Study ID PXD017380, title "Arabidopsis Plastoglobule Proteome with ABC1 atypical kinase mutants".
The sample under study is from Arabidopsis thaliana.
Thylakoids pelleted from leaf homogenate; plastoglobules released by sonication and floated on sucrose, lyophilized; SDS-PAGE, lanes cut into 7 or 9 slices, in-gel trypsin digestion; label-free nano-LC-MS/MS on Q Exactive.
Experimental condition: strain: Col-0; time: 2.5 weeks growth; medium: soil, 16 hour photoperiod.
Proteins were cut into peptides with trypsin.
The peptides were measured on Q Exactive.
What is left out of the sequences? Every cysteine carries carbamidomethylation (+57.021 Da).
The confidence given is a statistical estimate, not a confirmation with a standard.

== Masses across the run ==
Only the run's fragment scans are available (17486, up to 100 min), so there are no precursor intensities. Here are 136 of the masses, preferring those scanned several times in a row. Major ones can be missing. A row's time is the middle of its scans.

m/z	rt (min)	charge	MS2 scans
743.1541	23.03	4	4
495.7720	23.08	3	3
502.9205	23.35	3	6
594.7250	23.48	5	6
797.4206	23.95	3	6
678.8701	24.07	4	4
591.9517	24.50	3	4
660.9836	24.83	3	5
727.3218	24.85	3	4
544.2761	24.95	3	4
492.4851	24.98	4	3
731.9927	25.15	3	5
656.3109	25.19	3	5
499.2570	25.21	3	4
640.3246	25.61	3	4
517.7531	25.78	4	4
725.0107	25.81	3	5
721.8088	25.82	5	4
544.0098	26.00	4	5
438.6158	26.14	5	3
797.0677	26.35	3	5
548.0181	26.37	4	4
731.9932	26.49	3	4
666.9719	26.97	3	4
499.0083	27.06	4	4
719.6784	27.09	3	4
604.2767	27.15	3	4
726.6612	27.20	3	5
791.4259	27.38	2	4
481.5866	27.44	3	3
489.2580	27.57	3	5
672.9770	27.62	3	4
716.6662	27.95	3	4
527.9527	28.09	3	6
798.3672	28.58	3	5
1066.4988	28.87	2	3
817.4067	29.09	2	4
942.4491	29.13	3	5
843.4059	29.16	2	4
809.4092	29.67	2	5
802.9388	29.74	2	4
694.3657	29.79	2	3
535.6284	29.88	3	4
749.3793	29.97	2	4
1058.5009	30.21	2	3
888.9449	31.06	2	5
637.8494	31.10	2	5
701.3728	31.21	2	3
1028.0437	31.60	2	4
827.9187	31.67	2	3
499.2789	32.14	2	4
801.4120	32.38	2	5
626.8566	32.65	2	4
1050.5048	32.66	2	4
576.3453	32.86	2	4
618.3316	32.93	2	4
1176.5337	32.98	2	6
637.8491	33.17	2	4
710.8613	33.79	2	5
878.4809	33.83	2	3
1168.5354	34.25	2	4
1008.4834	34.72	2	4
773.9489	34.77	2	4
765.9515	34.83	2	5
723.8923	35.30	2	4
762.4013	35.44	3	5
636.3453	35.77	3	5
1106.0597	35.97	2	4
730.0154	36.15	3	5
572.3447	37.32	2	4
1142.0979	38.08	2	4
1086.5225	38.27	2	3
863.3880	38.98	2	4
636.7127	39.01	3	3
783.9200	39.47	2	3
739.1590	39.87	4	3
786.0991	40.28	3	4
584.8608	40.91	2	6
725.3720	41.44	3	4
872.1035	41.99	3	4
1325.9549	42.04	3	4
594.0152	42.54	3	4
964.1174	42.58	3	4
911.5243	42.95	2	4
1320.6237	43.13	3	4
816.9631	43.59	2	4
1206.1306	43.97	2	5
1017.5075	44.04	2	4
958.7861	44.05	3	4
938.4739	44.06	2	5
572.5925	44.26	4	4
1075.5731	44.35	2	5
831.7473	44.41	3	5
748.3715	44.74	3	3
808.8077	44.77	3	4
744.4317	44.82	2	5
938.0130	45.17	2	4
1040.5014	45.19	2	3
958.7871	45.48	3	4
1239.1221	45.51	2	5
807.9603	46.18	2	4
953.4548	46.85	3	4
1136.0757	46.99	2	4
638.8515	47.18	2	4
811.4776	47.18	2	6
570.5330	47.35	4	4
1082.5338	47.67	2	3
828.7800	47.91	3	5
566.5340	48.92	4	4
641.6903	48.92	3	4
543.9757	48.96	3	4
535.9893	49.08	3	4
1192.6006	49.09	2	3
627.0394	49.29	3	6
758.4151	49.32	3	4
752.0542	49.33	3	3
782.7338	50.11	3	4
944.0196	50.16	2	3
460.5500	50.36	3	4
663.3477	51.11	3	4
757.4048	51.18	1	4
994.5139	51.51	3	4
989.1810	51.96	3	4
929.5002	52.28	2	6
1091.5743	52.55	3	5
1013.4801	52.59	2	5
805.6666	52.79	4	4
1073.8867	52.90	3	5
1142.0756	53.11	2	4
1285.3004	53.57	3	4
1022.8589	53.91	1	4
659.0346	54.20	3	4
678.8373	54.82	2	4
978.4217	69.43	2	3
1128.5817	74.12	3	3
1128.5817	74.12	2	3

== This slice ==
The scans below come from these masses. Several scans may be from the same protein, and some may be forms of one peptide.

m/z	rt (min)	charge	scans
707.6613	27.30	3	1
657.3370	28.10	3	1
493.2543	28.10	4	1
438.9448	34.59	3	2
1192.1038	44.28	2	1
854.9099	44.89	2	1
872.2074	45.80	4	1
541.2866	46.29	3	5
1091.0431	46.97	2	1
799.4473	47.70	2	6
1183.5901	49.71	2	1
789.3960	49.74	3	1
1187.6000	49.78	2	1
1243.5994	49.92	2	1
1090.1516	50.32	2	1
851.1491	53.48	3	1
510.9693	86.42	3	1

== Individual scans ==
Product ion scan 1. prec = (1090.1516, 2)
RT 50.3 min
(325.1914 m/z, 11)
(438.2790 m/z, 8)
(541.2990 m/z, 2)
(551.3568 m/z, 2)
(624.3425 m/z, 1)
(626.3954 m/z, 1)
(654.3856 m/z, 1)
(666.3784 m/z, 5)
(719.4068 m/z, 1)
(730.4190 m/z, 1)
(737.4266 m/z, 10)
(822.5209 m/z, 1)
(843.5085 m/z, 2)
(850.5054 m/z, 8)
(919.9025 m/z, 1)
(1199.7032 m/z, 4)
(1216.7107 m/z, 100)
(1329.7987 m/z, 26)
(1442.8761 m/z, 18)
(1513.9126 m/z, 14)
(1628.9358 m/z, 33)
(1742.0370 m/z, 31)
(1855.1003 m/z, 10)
Best match: PVQILDALLPLYLNSQILR [almost certain]
Interpreted peaks:
1216.7107: y10+
1628.9358: y14+
1742.0370: y15+
1329.7987: y11+
1442.8761: y12+
1513.9126: y13+
325.1914: b3+
1855.1003: y16+
737.4266: b7+
850.5054: b8+
438.2790: b4+
666.3784: b6+
551.3568: b5+
843.5085: y7+
730.4190: y6+
719.4068: b7-H2O+

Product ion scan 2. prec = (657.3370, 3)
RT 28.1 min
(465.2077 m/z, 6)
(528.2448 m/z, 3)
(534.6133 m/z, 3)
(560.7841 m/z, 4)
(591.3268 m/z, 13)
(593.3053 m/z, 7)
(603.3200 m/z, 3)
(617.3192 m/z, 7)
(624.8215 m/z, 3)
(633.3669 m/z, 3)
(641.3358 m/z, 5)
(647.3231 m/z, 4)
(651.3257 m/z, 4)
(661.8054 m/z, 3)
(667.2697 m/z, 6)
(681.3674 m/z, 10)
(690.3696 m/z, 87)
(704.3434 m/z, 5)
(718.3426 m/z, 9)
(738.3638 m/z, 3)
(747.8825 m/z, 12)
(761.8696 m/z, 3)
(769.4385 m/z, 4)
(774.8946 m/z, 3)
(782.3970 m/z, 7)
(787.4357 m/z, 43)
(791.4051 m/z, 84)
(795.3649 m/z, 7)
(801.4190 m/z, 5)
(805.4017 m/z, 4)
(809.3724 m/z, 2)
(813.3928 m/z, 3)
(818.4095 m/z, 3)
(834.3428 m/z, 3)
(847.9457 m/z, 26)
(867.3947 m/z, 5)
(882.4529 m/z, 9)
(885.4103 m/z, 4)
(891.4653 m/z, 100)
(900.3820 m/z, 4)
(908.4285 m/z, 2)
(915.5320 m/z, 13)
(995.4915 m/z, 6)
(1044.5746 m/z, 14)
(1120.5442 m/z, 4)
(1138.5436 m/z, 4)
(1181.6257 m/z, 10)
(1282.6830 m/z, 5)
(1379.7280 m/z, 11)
Best match: VEPITNMPLSSIPDSVDR [highly likely]
Interpreted peaks:
1379.7280: b13+
882.4529: b8+
593.3053: y11++
801.4190: y7+
1282.6830: b12+
651.3257: precursor-H2O+++

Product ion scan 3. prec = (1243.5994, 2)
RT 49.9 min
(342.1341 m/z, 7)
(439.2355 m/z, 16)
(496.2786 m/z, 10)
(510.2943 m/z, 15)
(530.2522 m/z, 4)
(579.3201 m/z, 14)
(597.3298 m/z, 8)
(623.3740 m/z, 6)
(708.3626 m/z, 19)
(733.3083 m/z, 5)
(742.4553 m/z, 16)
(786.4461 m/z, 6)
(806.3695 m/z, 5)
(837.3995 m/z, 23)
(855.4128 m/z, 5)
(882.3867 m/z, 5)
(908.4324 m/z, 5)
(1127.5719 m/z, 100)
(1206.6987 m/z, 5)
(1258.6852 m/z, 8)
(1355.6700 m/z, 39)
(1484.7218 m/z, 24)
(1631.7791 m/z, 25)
Best match: [Gln->pyro-Glu]-QTLLGTEEFEIDPEDYITYVK [highly likely]
Interpreted peaks:
1127.5719: y9+
1355.6700: y11+
1631.7791: y13+
1484.7218: y12+
837.3995: b8-H2O+
708.3626: b7-H2O+
510.2943: y4+
579.3201: b6-H2O+
496.2786: b5+
597.3298: b6+
786.4461: y6+
623.3740: y5+
855.4128: b8+

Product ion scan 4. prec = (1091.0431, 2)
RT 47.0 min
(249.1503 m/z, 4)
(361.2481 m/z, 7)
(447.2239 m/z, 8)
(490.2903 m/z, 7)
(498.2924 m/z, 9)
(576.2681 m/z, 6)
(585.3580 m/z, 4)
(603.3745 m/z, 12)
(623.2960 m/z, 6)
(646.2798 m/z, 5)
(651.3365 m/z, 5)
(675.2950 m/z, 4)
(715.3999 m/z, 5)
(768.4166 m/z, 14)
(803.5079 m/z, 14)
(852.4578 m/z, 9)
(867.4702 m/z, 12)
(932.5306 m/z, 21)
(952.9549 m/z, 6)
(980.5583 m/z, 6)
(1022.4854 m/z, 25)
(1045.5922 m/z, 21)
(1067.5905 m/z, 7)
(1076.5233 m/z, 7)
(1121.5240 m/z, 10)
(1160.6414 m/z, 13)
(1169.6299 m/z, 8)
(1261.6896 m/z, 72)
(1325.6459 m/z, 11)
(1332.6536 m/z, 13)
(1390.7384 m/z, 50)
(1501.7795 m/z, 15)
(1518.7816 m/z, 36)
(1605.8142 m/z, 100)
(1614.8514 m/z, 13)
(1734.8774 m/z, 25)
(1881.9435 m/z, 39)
Best match: AEVFESQETDIESLLETLK [highly likely]
Interpreted peaks:
1605.8142: y14+
1261.6896: y11+
1390.7384: y12+
1881.9435: y16+
1518.7816: y13+
1734.8774: y15+
932.5306: y8+
1501.7795: y13-NH3+
1160.6414: y10+
603.3745: y5+
447.2239: b4+
490.2903: y4+
361.2481: y3+
576.2681: b5+
585.3580: y5-H2O+

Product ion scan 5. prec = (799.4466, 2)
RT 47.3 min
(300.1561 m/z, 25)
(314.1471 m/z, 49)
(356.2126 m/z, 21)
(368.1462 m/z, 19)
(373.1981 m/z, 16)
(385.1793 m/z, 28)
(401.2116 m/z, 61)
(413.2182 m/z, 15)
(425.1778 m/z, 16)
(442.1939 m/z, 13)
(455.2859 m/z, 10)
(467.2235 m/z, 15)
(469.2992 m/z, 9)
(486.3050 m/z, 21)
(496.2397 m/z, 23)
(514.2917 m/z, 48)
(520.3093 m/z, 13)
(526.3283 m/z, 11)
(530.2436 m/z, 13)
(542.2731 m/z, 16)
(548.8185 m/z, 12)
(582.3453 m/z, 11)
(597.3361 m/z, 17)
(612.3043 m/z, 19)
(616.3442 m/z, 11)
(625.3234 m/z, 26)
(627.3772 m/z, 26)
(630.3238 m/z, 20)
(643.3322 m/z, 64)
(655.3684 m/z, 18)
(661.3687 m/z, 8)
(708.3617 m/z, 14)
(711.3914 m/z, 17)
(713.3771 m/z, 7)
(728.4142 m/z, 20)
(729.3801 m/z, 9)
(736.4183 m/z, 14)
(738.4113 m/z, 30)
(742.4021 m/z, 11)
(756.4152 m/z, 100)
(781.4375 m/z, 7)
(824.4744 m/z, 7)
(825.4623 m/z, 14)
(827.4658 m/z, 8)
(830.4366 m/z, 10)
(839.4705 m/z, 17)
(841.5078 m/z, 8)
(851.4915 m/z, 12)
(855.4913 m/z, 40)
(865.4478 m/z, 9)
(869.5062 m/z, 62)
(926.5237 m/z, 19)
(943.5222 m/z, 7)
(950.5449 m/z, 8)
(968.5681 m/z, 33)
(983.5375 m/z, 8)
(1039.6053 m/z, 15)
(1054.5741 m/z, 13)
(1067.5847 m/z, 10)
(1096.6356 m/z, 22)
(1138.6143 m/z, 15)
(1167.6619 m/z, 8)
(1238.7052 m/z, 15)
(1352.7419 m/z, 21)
Best match: ITGEILEIVAGANAQV [almost certain]
Interpreted peaks:
756.4152: b7+
869.5062: b8+
314.1471: internal-NAQ
514.2917: b5+
968.5681: b9+
738.4113: b7-H2O+
627.3772: b6+
300.1561: y3-NH3+
1096.6356: b11+
1352.7419: b14+
630.3238: y7+
413.2182: y4-H2O+
1039.6053: b10+
825.4623: y9-NH3+
851.4915: b8-H2O+
1067.5847: y11-NH3+
455.2859: internal-LEIV
469.2992: internal-ILEI
729.3801: y8+
1167.6619: b12+
841.5078: a8+
950.5449: b9-H2O+

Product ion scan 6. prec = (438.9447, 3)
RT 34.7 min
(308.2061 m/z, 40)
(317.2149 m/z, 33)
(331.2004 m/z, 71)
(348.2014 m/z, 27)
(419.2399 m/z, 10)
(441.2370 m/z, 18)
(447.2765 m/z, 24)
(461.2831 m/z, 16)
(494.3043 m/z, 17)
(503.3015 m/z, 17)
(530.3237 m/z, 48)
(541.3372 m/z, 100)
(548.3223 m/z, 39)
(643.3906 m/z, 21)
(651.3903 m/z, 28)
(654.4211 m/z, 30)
Best match: PVIHTLLPLSPK [almost certain]
Interpreted peaks:
541.3372: y5+
331.2004: y3+
548.3223: b5+
654.4211: y6+
447.2765: b4+
643.3906: b6-H2O+
494.3043: y9-H2O++

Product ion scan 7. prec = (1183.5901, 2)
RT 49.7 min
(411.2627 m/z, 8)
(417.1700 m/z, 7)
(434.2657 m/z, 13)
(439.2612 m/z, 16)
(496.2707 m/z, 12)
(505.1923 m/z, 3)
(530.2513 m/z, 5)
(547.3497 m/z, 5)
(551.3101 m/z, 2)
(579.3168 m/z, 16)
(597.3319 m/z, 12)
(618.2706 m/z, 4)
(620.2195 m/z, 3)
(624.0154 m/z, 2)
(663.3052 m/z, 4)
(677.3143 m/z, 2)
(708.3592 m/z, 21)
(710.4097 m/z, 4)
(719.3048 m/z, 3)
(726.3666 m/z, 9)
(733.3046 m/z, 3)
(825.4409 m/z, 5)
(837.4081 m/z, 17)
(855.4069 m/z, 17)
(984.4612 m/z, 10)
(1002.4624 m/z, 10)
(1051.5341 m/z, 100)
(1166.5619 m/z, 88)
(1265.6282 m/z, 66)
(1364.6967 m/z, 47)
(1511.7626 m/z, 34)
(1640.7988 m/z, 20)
Best match: [Gln->pyro-Glu]-QTLLGTEEFVVDPEDYITSVK [almost certain]
Interpreted peaks:
1051.5341: y9+
1166.5619: y10+
1265.6282: y11+
1364.6967: y12+
1511.7626: y13+
708.3592: b7-H2O+
1640.7988: y14+
855.4069: b8+
837.4081: b8-H2O+
439.2612: b4+
579.3168: b6-H2O+
434.2657: y4+
597.3319: b6+
496.2707: b5+
1002.4624: b9+
984.4612: b9-H2O+
726.3666: b7+
411.2627: a4+
825.4409: y7+
547.3497: y5+
710.4097: y6+
505.1923: internal-PEDY

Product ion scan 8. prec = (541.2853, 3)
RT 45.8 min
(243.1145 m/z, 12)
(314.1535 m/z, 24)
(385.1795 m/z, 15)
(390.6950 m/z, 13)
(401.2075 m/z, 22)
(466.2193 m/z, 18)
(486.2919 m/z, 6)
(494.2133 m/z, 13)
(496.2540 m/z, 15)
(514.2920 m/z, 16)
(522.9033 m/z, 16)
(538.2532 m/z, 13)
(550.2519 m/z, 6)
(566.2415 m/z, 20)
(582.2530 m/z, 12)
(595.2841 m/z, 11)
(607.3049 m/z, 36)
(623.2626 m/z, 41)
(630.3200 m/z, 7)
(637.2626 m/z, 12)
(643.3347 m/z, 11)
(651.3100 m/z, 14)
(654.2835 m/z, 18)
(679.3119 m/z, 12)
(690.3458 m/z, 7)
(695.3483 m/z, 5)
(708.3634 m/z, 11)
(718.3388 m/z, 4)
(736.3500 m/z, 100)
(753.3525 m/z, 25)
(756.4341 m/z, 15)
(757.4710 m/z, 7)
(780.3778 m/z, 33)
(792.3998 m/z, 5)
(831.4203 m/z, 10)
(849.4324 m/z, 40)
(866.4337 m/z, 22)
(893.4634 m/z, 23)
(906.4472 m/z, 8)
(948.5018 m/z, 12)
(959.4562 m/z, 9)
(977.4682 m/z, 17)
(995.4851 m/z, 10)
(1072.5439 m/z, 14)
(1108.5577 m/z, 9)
Best match: ITGEILEIVAGANAQV + an aluminium ion in place of three protons (+23.958 Da) (site open) [about even]
Interpreted peaks:
780.3778: b7+
893.4634: b8+
401.2075: b4+
977.4682: y10-H2O+
514.2920: b5+
995.4851: y10+
1108.5577: y11+
630.3200: y7+

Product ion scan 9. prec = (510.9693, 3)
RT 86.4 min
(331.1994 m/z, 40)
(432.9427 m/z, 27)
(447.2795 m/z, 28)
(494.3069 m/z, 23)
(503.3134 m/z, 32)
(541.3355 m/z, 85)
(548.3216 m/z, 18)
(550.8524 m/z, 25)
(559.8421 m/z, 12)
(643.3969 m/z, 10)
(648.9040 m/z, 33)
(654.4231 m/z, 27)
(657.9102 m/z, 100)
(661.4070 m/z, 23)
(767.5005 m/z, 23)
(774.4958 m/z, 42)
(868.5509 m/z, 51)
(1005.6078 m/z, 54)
Relative to scan 6, the neutral mass is about 216.07 Da heavier. The peaks in common include that scan's y3+, y5+ and y6+.
Best match: SEPVIHTLLPLSPK [almost certain]
Interpreted peaks:
657.9102: y12++
541.3355: y5+
1005.6078: y9+
868.5509: y8+
331.1994: y3+
648.9040: y12-H2O++
503.3134: y9++
654.4231: y6+
550.8524: y10-H2O++
494.3069: y9-H2O++
661.4070: internal-PVIHTL
767.5005: y7+
548.3216: internal-PVIHT
559.8421: y10++

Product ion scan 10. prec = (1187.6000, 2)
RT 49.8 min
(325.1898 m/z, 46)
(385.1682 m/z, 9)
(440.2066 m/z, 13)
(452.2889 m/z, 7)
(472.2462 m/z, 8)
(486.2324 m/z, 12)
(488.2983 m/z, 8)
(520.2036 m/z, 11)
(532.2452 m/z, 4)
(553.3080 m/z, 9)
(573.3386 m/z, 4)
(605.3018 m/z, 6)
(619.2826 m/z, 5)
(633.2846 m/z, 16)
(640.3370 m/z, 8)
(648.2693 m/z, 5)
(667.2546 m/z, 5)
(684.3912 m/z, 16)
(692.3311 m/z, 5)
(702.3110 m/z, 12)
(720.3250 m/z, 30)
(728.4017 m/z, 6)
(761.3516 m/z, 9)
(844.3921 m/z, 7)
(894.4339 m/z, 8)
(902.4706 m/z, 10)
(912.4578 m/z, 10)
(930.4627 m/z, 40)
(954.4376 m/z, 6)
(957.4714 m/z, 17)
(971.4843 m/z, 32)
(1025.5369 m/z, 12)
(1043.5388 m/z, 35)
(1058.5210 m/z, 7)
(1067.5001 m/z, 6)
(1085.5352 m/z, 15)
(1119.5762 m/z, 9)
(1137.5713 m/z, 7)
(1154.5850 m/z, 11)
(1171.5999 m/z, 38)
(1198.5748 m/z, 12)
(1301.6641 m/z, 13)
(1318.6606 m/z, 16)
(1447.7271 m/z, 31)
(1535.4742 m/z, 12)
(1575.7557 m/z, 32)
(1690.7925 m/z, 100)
Best match: TPTADFSPILQFEQDPVQILD [highly likely]
Interpreted peaks:
1690.7925: b15+
930.4627: b9+
1171.5999: b11+
1043.5388: b10+
1575.7557: b14+
1447.7271: b13+
720.3250: b7+
684.3912: y6+
1318.6606: b12+
633.2846: b6+
1301.6641: b12-NH3+
702.3110: b7-H2O+
1025.5369: b10-H2O+
1154.5850: b11-NH3+
520.2036: internal-FEQD
912.4578: b9-H2O+
385.1682: internal-PTAD
452.2889: internal-PILQ

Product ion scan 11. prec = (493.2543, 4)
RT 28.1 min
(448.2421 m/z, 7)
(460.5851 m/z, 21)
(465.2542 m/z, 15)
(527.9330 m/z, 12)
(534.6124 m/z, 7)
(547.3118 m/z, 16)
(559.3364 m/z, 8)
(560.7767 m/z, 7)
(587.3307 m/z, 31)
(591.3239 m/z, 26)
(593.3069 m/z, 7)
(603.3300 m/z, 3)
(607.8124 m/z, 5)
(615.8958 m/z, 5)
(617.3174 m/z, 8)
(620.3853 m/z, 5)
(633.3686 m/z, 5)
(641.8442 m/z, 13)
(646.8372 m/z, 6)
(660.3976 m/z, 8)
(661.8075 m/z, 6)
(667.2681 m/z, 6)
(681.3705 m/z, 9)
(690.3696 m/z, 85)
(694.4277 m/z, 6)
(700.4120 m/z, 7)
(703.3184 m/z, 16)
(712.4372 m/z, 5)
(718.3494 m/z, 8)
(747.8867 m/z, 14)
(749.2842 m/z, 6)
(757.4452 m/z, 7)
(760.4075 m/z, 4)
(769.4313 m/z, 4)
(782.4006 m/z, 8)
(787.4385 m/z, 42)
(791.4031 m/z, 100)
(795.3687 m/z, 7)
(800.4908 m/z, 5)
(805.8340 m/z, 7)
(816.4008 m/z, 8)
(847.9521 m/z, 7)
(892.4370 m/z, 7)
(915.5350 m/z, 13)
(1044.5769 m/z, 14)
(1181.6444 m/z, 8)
Best match: VEPITNMPLSSIPDSVDR [about even]
Interpreted peaks:
593.3069: y11++

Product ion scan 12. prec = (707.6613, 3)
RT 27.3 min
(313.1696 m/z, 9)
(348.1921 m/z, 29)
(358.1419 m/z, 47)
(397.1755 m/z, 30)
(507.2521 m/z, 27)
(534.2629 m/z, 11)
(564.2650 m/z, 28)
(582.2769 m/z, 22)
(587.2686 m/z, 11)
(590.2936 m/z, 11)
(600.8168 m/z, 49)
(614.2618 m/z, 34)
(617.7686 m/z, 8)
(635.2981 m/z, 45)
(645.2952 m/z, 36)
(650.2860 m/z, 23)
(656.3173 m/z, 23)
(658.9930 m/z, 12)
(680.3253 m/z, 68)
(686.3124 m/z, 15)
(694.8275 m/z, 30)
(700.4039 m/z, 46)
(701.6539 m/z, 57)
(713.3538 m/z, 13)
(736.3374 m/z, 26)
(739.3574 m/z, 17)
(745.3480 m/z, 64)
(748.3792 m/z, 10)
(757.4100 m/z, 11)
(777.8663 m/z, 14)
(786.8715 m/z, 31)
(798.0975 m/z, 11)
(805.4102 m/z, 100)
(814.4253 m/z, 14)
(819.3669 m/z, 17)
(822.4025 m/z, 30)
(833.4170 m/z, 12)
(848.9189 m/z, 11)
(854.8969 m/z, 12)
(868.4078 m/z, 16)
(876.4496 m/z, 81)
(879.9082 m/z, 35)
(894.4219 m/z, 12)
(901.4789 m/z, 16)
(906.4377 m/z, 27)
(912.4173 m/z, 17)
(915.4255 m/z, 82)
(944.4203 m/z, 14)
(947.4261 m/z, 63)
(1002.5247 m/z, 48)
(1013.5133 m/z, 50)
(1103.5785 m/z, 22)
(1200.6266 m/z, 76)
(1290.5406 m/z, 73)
Best match: QVADAM[Oxidation]TVEM[Oxidation]HAGLASEGGSK [almost certain]
Interpreted peaks:
805.4102: y9+
915.4255: y19-CH4SO++
876.4496: y10+
745.3480: y15++
947.4261: y19++
701.6539: precursor-H2O+++
1013.5133: y11+
635.2981: y7+
645.2952: y13++
614.2618: b6-H2O+
694.8275: y14++
397.1755: b4-NH3+
348.1921: y4+
564.2650: y6+
507.2521: y11++
736.3374: y15-H2O++
686.3124: y14-NH3++
944.4203: b19++
713.3538: y15-CH4SO++
748.3792: y8+

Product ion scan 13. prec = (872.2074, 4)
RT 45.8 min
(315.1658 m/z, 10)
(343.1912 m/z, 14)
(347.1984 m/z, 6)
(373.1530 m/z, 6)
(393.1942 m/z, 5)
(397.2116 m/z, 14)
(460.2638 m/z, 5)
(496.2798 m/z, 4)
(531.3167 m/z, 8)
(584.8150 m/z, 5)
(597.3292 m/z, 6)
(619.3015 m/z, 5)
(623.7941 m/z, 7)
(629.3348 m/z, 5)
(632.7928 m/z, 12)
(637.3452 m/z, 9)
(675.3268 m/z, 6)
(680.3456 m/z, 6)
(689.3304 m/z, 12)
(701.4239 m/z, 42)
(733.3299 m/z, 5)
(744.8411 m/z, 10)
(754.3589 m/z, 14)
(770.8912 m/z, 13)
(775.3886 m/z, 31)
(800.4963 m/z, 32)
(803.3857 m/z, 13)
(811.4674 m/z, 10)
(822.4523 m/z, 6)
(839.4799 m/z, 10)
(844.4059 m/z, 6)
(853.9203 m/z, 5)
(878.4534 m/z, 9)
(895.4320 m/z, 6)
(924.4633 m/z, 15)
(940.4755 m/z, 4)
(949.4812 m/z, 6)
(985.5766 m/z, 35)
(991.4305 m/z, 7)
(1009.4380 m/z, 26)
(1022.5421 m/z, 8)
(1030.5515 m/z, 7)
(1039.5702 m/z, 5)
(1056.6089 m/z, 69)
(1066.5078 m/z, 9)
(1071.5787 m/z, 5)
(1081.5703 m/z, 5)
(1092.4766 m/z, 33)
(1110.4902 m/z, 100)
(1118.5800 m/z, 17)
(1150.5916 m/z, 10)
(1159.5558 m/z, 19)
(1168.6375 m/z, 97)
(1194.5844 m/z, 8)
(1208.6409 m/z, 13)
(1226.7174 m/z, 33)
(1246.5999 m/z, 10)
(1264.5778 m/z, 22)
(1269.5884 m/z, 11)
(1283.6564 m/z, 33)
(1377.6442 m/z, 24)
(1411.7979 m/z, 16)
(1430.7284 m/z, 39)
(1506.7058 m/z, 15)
Best match: TPGHPENFETPGIEVTTGPLGQGIANAVGLALAEK [almost certain]
Interpreted peaks:
1110.4902: b10+
1056.6089: y11+
701.4239: y7+
985.5766: y10+
1092.4766: b10-H2O+
1226.7174: y13+
800.4963: y8+
1009.4380: b9+
1377.6442: b13+
1264.5778: b12+
1411.7979: y15+
1506.7058: b14+
397.2116: internal-PGIE
803.3857: b15++
632.7928: b12++
689.3304: b13++
811.4674: y17++
744.8411: b14-H2O++
1066.5078: b21++
531.3167: y5+
623.7941: b12-H2O++
991.4305: b9-H2O+
895.4320: b17-H2O++
347.1984: y3+
597.3292: internal-PGIEVT
1039.5702: y11-NH3+
853.9203: b16++
733.3299: b7+
393.1942: b4+
496.2798: internal-PGIEV

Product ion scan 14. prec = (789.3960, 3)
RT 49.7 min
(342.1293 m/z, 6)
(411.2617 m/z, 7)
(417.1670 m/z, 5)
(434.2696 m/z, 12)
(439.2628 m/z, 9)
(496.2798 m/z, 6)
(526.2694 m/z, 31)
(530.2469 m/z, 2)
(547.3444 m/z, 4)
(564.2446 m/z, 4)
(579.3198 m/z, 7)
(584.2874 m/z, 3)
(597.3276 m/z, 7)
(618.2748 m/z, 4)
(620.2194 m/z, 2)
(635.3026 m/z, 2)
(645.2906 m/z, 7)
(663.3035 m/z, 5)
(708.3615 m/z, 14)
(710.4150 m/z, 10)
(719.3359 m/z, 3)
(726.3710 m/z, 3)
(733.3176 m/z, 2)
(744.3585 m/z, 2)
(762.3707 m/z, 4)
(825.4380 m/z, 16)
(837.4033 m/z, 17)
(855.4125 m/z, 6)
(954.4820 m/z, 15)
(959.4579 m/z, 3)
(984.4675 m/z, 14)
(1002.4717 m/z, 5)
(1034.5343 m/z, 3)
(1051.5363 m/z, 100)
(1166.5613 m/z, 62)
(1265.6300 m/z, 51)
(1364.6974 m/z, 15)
Same neutral mass as scan 7, at another charge and at about the same time. Shared peaks include scan 7's b9+, y5+, y6+, y7+, y9+, y10+, y11+ and y12+.
Best match: [Gln->pyro-Glu]-QTLLGTEEFVVDPEDYITSVK [almost certain]
Interpreted peaks:
1051.5363: y9+
1166.5613: y10+
1265.6300: y11+
526.2694: y9++
837.4033: b8-H2O+
825.4380: y7+
1364.6974: y12+
954.4820: y8+
984.4675: b9-H2O+
708.3615: b7-H2O+
710.4150: y6+
439.2628: b4+
411.2617: a4+
597.3276: b6+
579.3198: b6-H2O+
342.1293: internal-DPE
496.2798: b5+
855.4125: b8+
1002.4717: b9+
618.2748: internal-PEDYI
547.3444: y5+
726.3710: b7+

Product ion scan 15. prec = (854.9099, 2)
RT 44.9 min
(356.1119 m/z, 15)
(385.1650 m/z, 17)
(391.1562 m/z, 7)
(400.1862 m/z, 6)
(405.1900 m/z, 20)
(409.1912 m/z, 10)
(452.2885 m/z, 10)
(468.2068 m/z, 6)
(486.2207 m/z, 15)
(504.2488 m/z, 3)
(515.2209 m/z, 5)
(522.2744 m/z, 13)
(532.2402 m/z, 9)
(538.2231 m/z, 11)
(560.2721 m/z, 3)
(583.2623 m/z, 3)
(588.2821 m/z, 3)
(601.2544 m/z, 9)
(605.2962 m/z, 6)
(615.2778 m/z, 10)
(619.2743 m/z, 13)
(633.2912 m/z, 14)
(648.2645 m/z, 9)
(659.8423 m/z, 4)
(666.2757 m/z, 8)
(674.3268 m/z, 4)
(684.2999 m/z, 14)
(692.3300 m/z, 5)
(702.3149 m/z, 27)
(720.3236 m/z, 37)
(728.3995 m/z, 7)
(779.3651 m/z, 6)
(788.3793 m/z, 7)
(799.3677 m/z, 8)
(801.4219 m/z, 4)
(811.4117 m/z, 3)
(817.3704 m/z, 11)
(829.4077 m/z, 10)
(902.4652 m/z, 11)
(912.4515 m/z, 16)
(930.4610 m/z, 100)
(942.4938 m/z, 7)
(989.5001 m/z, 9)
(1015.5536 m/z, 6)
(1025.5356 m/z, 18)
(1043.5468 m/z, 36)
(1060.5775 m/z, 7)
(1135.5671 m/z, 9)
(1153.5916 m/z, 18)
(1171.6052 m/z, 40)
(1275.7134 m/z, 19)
Against scan 10, the neutral mass is about 665.38 Da lighter. Shared peaks include that scan's b6+, b7+, b9+, b10+ and b11+.
Best match: TPTADFSPILQFEQD [almost certain]
Interpreted peaks:
930.4610: b9+
1171.6052: b11+
720.3236: b7+
1043.5468: b10+
702.3149: b7-H2O+
1025.5356: b10-H2O+
1153.5916: b11-H2O+
912.4515: b9-H2O+
486.2207: b5+
633.2912: b6+
619.2743: internal-PTADFS
902.4652: a9+
817.3704: b8+
452.2885: internal-PILQ
615.2778: b6-H2O+
989.5001: y8+
648.2645: y5-H2O+
532.2402: internal-PTADF
799.3677: b8-H2O+
666.2757: y5+
728.3995: internal-PILQFE
605.2962: a6+
1015.5536: a10+
468.2068: b5-H2O+
779.3651: y6+
692.3300: a7+

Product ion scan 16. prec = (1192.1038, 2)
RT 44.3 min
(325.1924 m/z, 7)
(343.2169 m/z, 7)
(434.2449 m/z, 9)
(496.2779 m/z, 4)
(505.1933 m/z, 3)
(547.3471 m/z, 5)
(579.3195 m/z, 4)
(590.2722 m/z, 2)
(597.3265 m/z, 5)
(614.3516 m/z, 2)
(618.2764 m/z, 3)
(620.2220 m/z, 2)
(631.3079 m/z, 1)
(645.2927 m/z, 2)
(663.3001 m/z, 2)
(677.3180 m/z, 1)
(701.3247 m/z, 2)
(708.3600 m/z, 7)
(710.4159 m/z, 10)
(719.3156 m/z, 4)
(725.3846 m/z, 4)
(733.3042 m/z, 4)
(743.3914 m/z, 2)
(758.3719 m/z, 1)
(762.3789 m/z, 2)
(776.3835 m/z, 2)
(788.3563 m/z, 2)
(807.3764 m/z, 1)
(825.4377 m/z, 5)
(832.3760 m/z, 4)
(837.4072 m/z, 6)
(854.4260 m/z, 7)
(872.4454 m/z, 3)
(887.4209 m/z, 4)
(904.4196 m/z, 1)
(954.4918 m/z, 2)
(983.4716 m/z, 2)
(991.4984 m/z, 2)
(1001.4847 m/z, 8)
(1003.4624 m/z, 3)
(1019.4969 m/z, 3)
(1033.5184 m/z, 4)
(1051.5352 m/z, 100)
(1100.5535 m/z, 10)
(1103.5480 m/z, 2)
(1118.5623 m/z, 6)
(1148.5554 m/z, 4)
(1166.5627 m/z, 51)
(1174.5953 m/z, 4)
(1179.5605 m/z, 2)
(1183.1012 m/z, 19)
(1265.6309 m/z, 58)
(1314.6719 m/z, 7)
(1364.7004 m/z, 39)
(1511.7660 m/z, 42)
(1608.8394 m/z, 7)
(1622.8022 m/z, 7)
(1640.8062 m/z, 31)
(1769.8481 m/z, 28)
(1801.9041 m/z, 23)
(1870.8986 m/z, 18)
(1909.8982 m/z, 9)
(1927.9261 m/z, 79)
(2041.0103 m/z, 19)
Against scan 14, the neutral mass is about 17.03 Da heavier. The peaks in common include scan 14's y5+, y6+, y7+, y8+, y9+, y10+, y11+ and y12+. Moved by the same mass: scan 14's b6+ to 614.3516, b7+ to 743.3914, b8+ to 872.4454, b9+ to 1019.4969.
Best match: QTLLGTEEFVVDPEDYITSVK [almost certain]
Interpreted peaks:
1051.5352: y9+
1927.9261: y17+
1265.6309: y11+
1166.5627: y10+
1511.7660: y13+
1364.7004: y12+
1640.8062: y14+
1769.8481: y15+
2041.0103: y18+
1183.1012: precursor-H2O++
1870.8986: y16+
710.4159: y6+
1100.5535: b10-H2O+
1909.8982: y17-H2O+
1001.4847: b9-H2O+
1622.8022: y14-H2O+
325.1924: b3-H2O+
1314.6719: b12-H2O+
854.4260: b8-H2O+
1118.5623: b10+
825.4377: y7+
547.3471: y5+
597.3265: b6-NH3+
496.2779: b5-NH3+
725.3846: b7-H2O+
1033.5184: y9-H2O+
1148.5554: y10-H2O+
1019.4969: b9+
618.2764: internal-PEDYI
872.4454: b8+
505.1933: internal-PEDY
614.3516: b6+
743.3914: b7+
954.4918: y8+

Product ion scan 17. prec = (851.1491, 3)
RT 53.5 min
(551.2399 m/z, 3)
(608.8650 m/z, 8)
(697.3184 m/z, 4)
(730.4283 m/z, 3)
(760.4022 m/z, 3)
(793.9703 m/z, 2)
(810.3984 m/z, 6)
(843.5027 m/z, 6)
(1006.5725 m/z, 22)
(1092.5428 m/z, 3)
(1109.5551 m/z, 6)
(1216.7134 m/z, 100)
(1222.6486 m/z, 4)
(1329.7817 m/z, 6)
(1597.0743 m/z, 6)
Compared with scan 1, this peptide measures about 372.14 Da heavier. Recurring here: that scan's y6+, y7+, y10+ and y11+. Shifted by that mass: scan 1's b3+ to 697.3184 (b6+ here), b4+ to 810.3984 (b7+ here), b7+ to 1109.5551 (b10+ here), b8+ to 1222.6486 (b11+ here).
Best match: EQDPVQILDALLPLYLNSQILR [highly likely]
Interpreted peaks:
1216.7134: y10+
1006.5725: y8+
608.8650: y10++
810.3984: b7+
1329.7817: y11+
843.5027: y7+
1109.5551: b10+
697.3184: b6+
1222.6486: b11+
551.2399: b5-H2O+
730.4283: y6+
1092.5428: b10-NH3+

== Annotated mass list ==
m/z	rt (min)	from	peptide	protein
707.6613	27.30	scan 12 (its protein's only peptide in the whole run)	QVADAM[Oxidation]TVEM[Oxidation]HAGLASEGGSK	HXK2 (rests on one peptide)
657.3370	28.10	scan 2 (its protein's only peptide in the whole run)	VEPITNMPLSSIPDSVDR	SUVR2 (rests on one peptide)
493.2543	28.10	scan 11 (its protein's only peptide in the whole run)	VEPITNMPLSSIPDSVDR (uncertain)	SUVR2, if the peptide is right (rests on one peptide)
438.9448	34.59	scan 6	PVIHTLLPLSPK	ATPC1
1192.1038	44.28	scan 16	QTLLGTEEFVVDPEDYITSVK	JAL35
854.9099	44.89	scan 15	TPTADFSPILQFEQD	ATPC1
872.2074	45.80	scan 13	TPGHPENFETPGIEVTTGPLGQGIANAVGLALAEK	TKL-1
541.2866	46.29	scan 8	ITGEILEIVAGANAQV plus an aluminium ion in place of three protons (+23.958 Da), site not determined (only a guess)	ATPC1, if the peptide is right
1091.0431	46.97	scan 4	AEVFESQETDIESLLETLK	PfkB-like carbohydrate kinase family protein (F4JM15)
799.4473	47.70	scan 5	ITGEILEIVAGANAQV	ATPC1
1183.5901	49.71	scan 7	[Gln->pyro-Glu]-QTLLGTEEFVVDPEDYITSVK	JAL35
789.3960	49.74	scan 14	[Gln->pyro-Glu]-QTLLGTEEFVVDPEDYITSVK	JAL35
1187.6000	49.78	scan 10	TPTADFSPILQFEQDPVQILD	ATPC1
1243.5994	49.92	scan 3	[Gln->pyro-Glu]-QTLLGTEEFEIDPEDYITYVK	JAL35
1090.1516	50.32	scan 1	PVQILDALLPLYLNSQILR	ATPC1
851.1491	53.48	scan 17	EQDPVQILDALLPLYLNSQILR	ATPC1
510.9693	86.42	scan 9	SEPVIHTLLPLSPK	ATPC1

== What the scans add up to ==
- Scans 1, 5, 6, 9, 10, 15 and 17: 7 peptides of ATP synthase gamma chain 1, chloroplastic (ATPC1, Q01908). These scans cover residues 232-245, 282-315 and 358-373 of its 373 residues. Scan 8 may belong here too.
- Scans 3, 7, 14 and 16: 2 peptides of Jacalin-related lectin 35 (JAL35, O04309). These scans cover residues 58-78 and 212-232 of its 451 residues.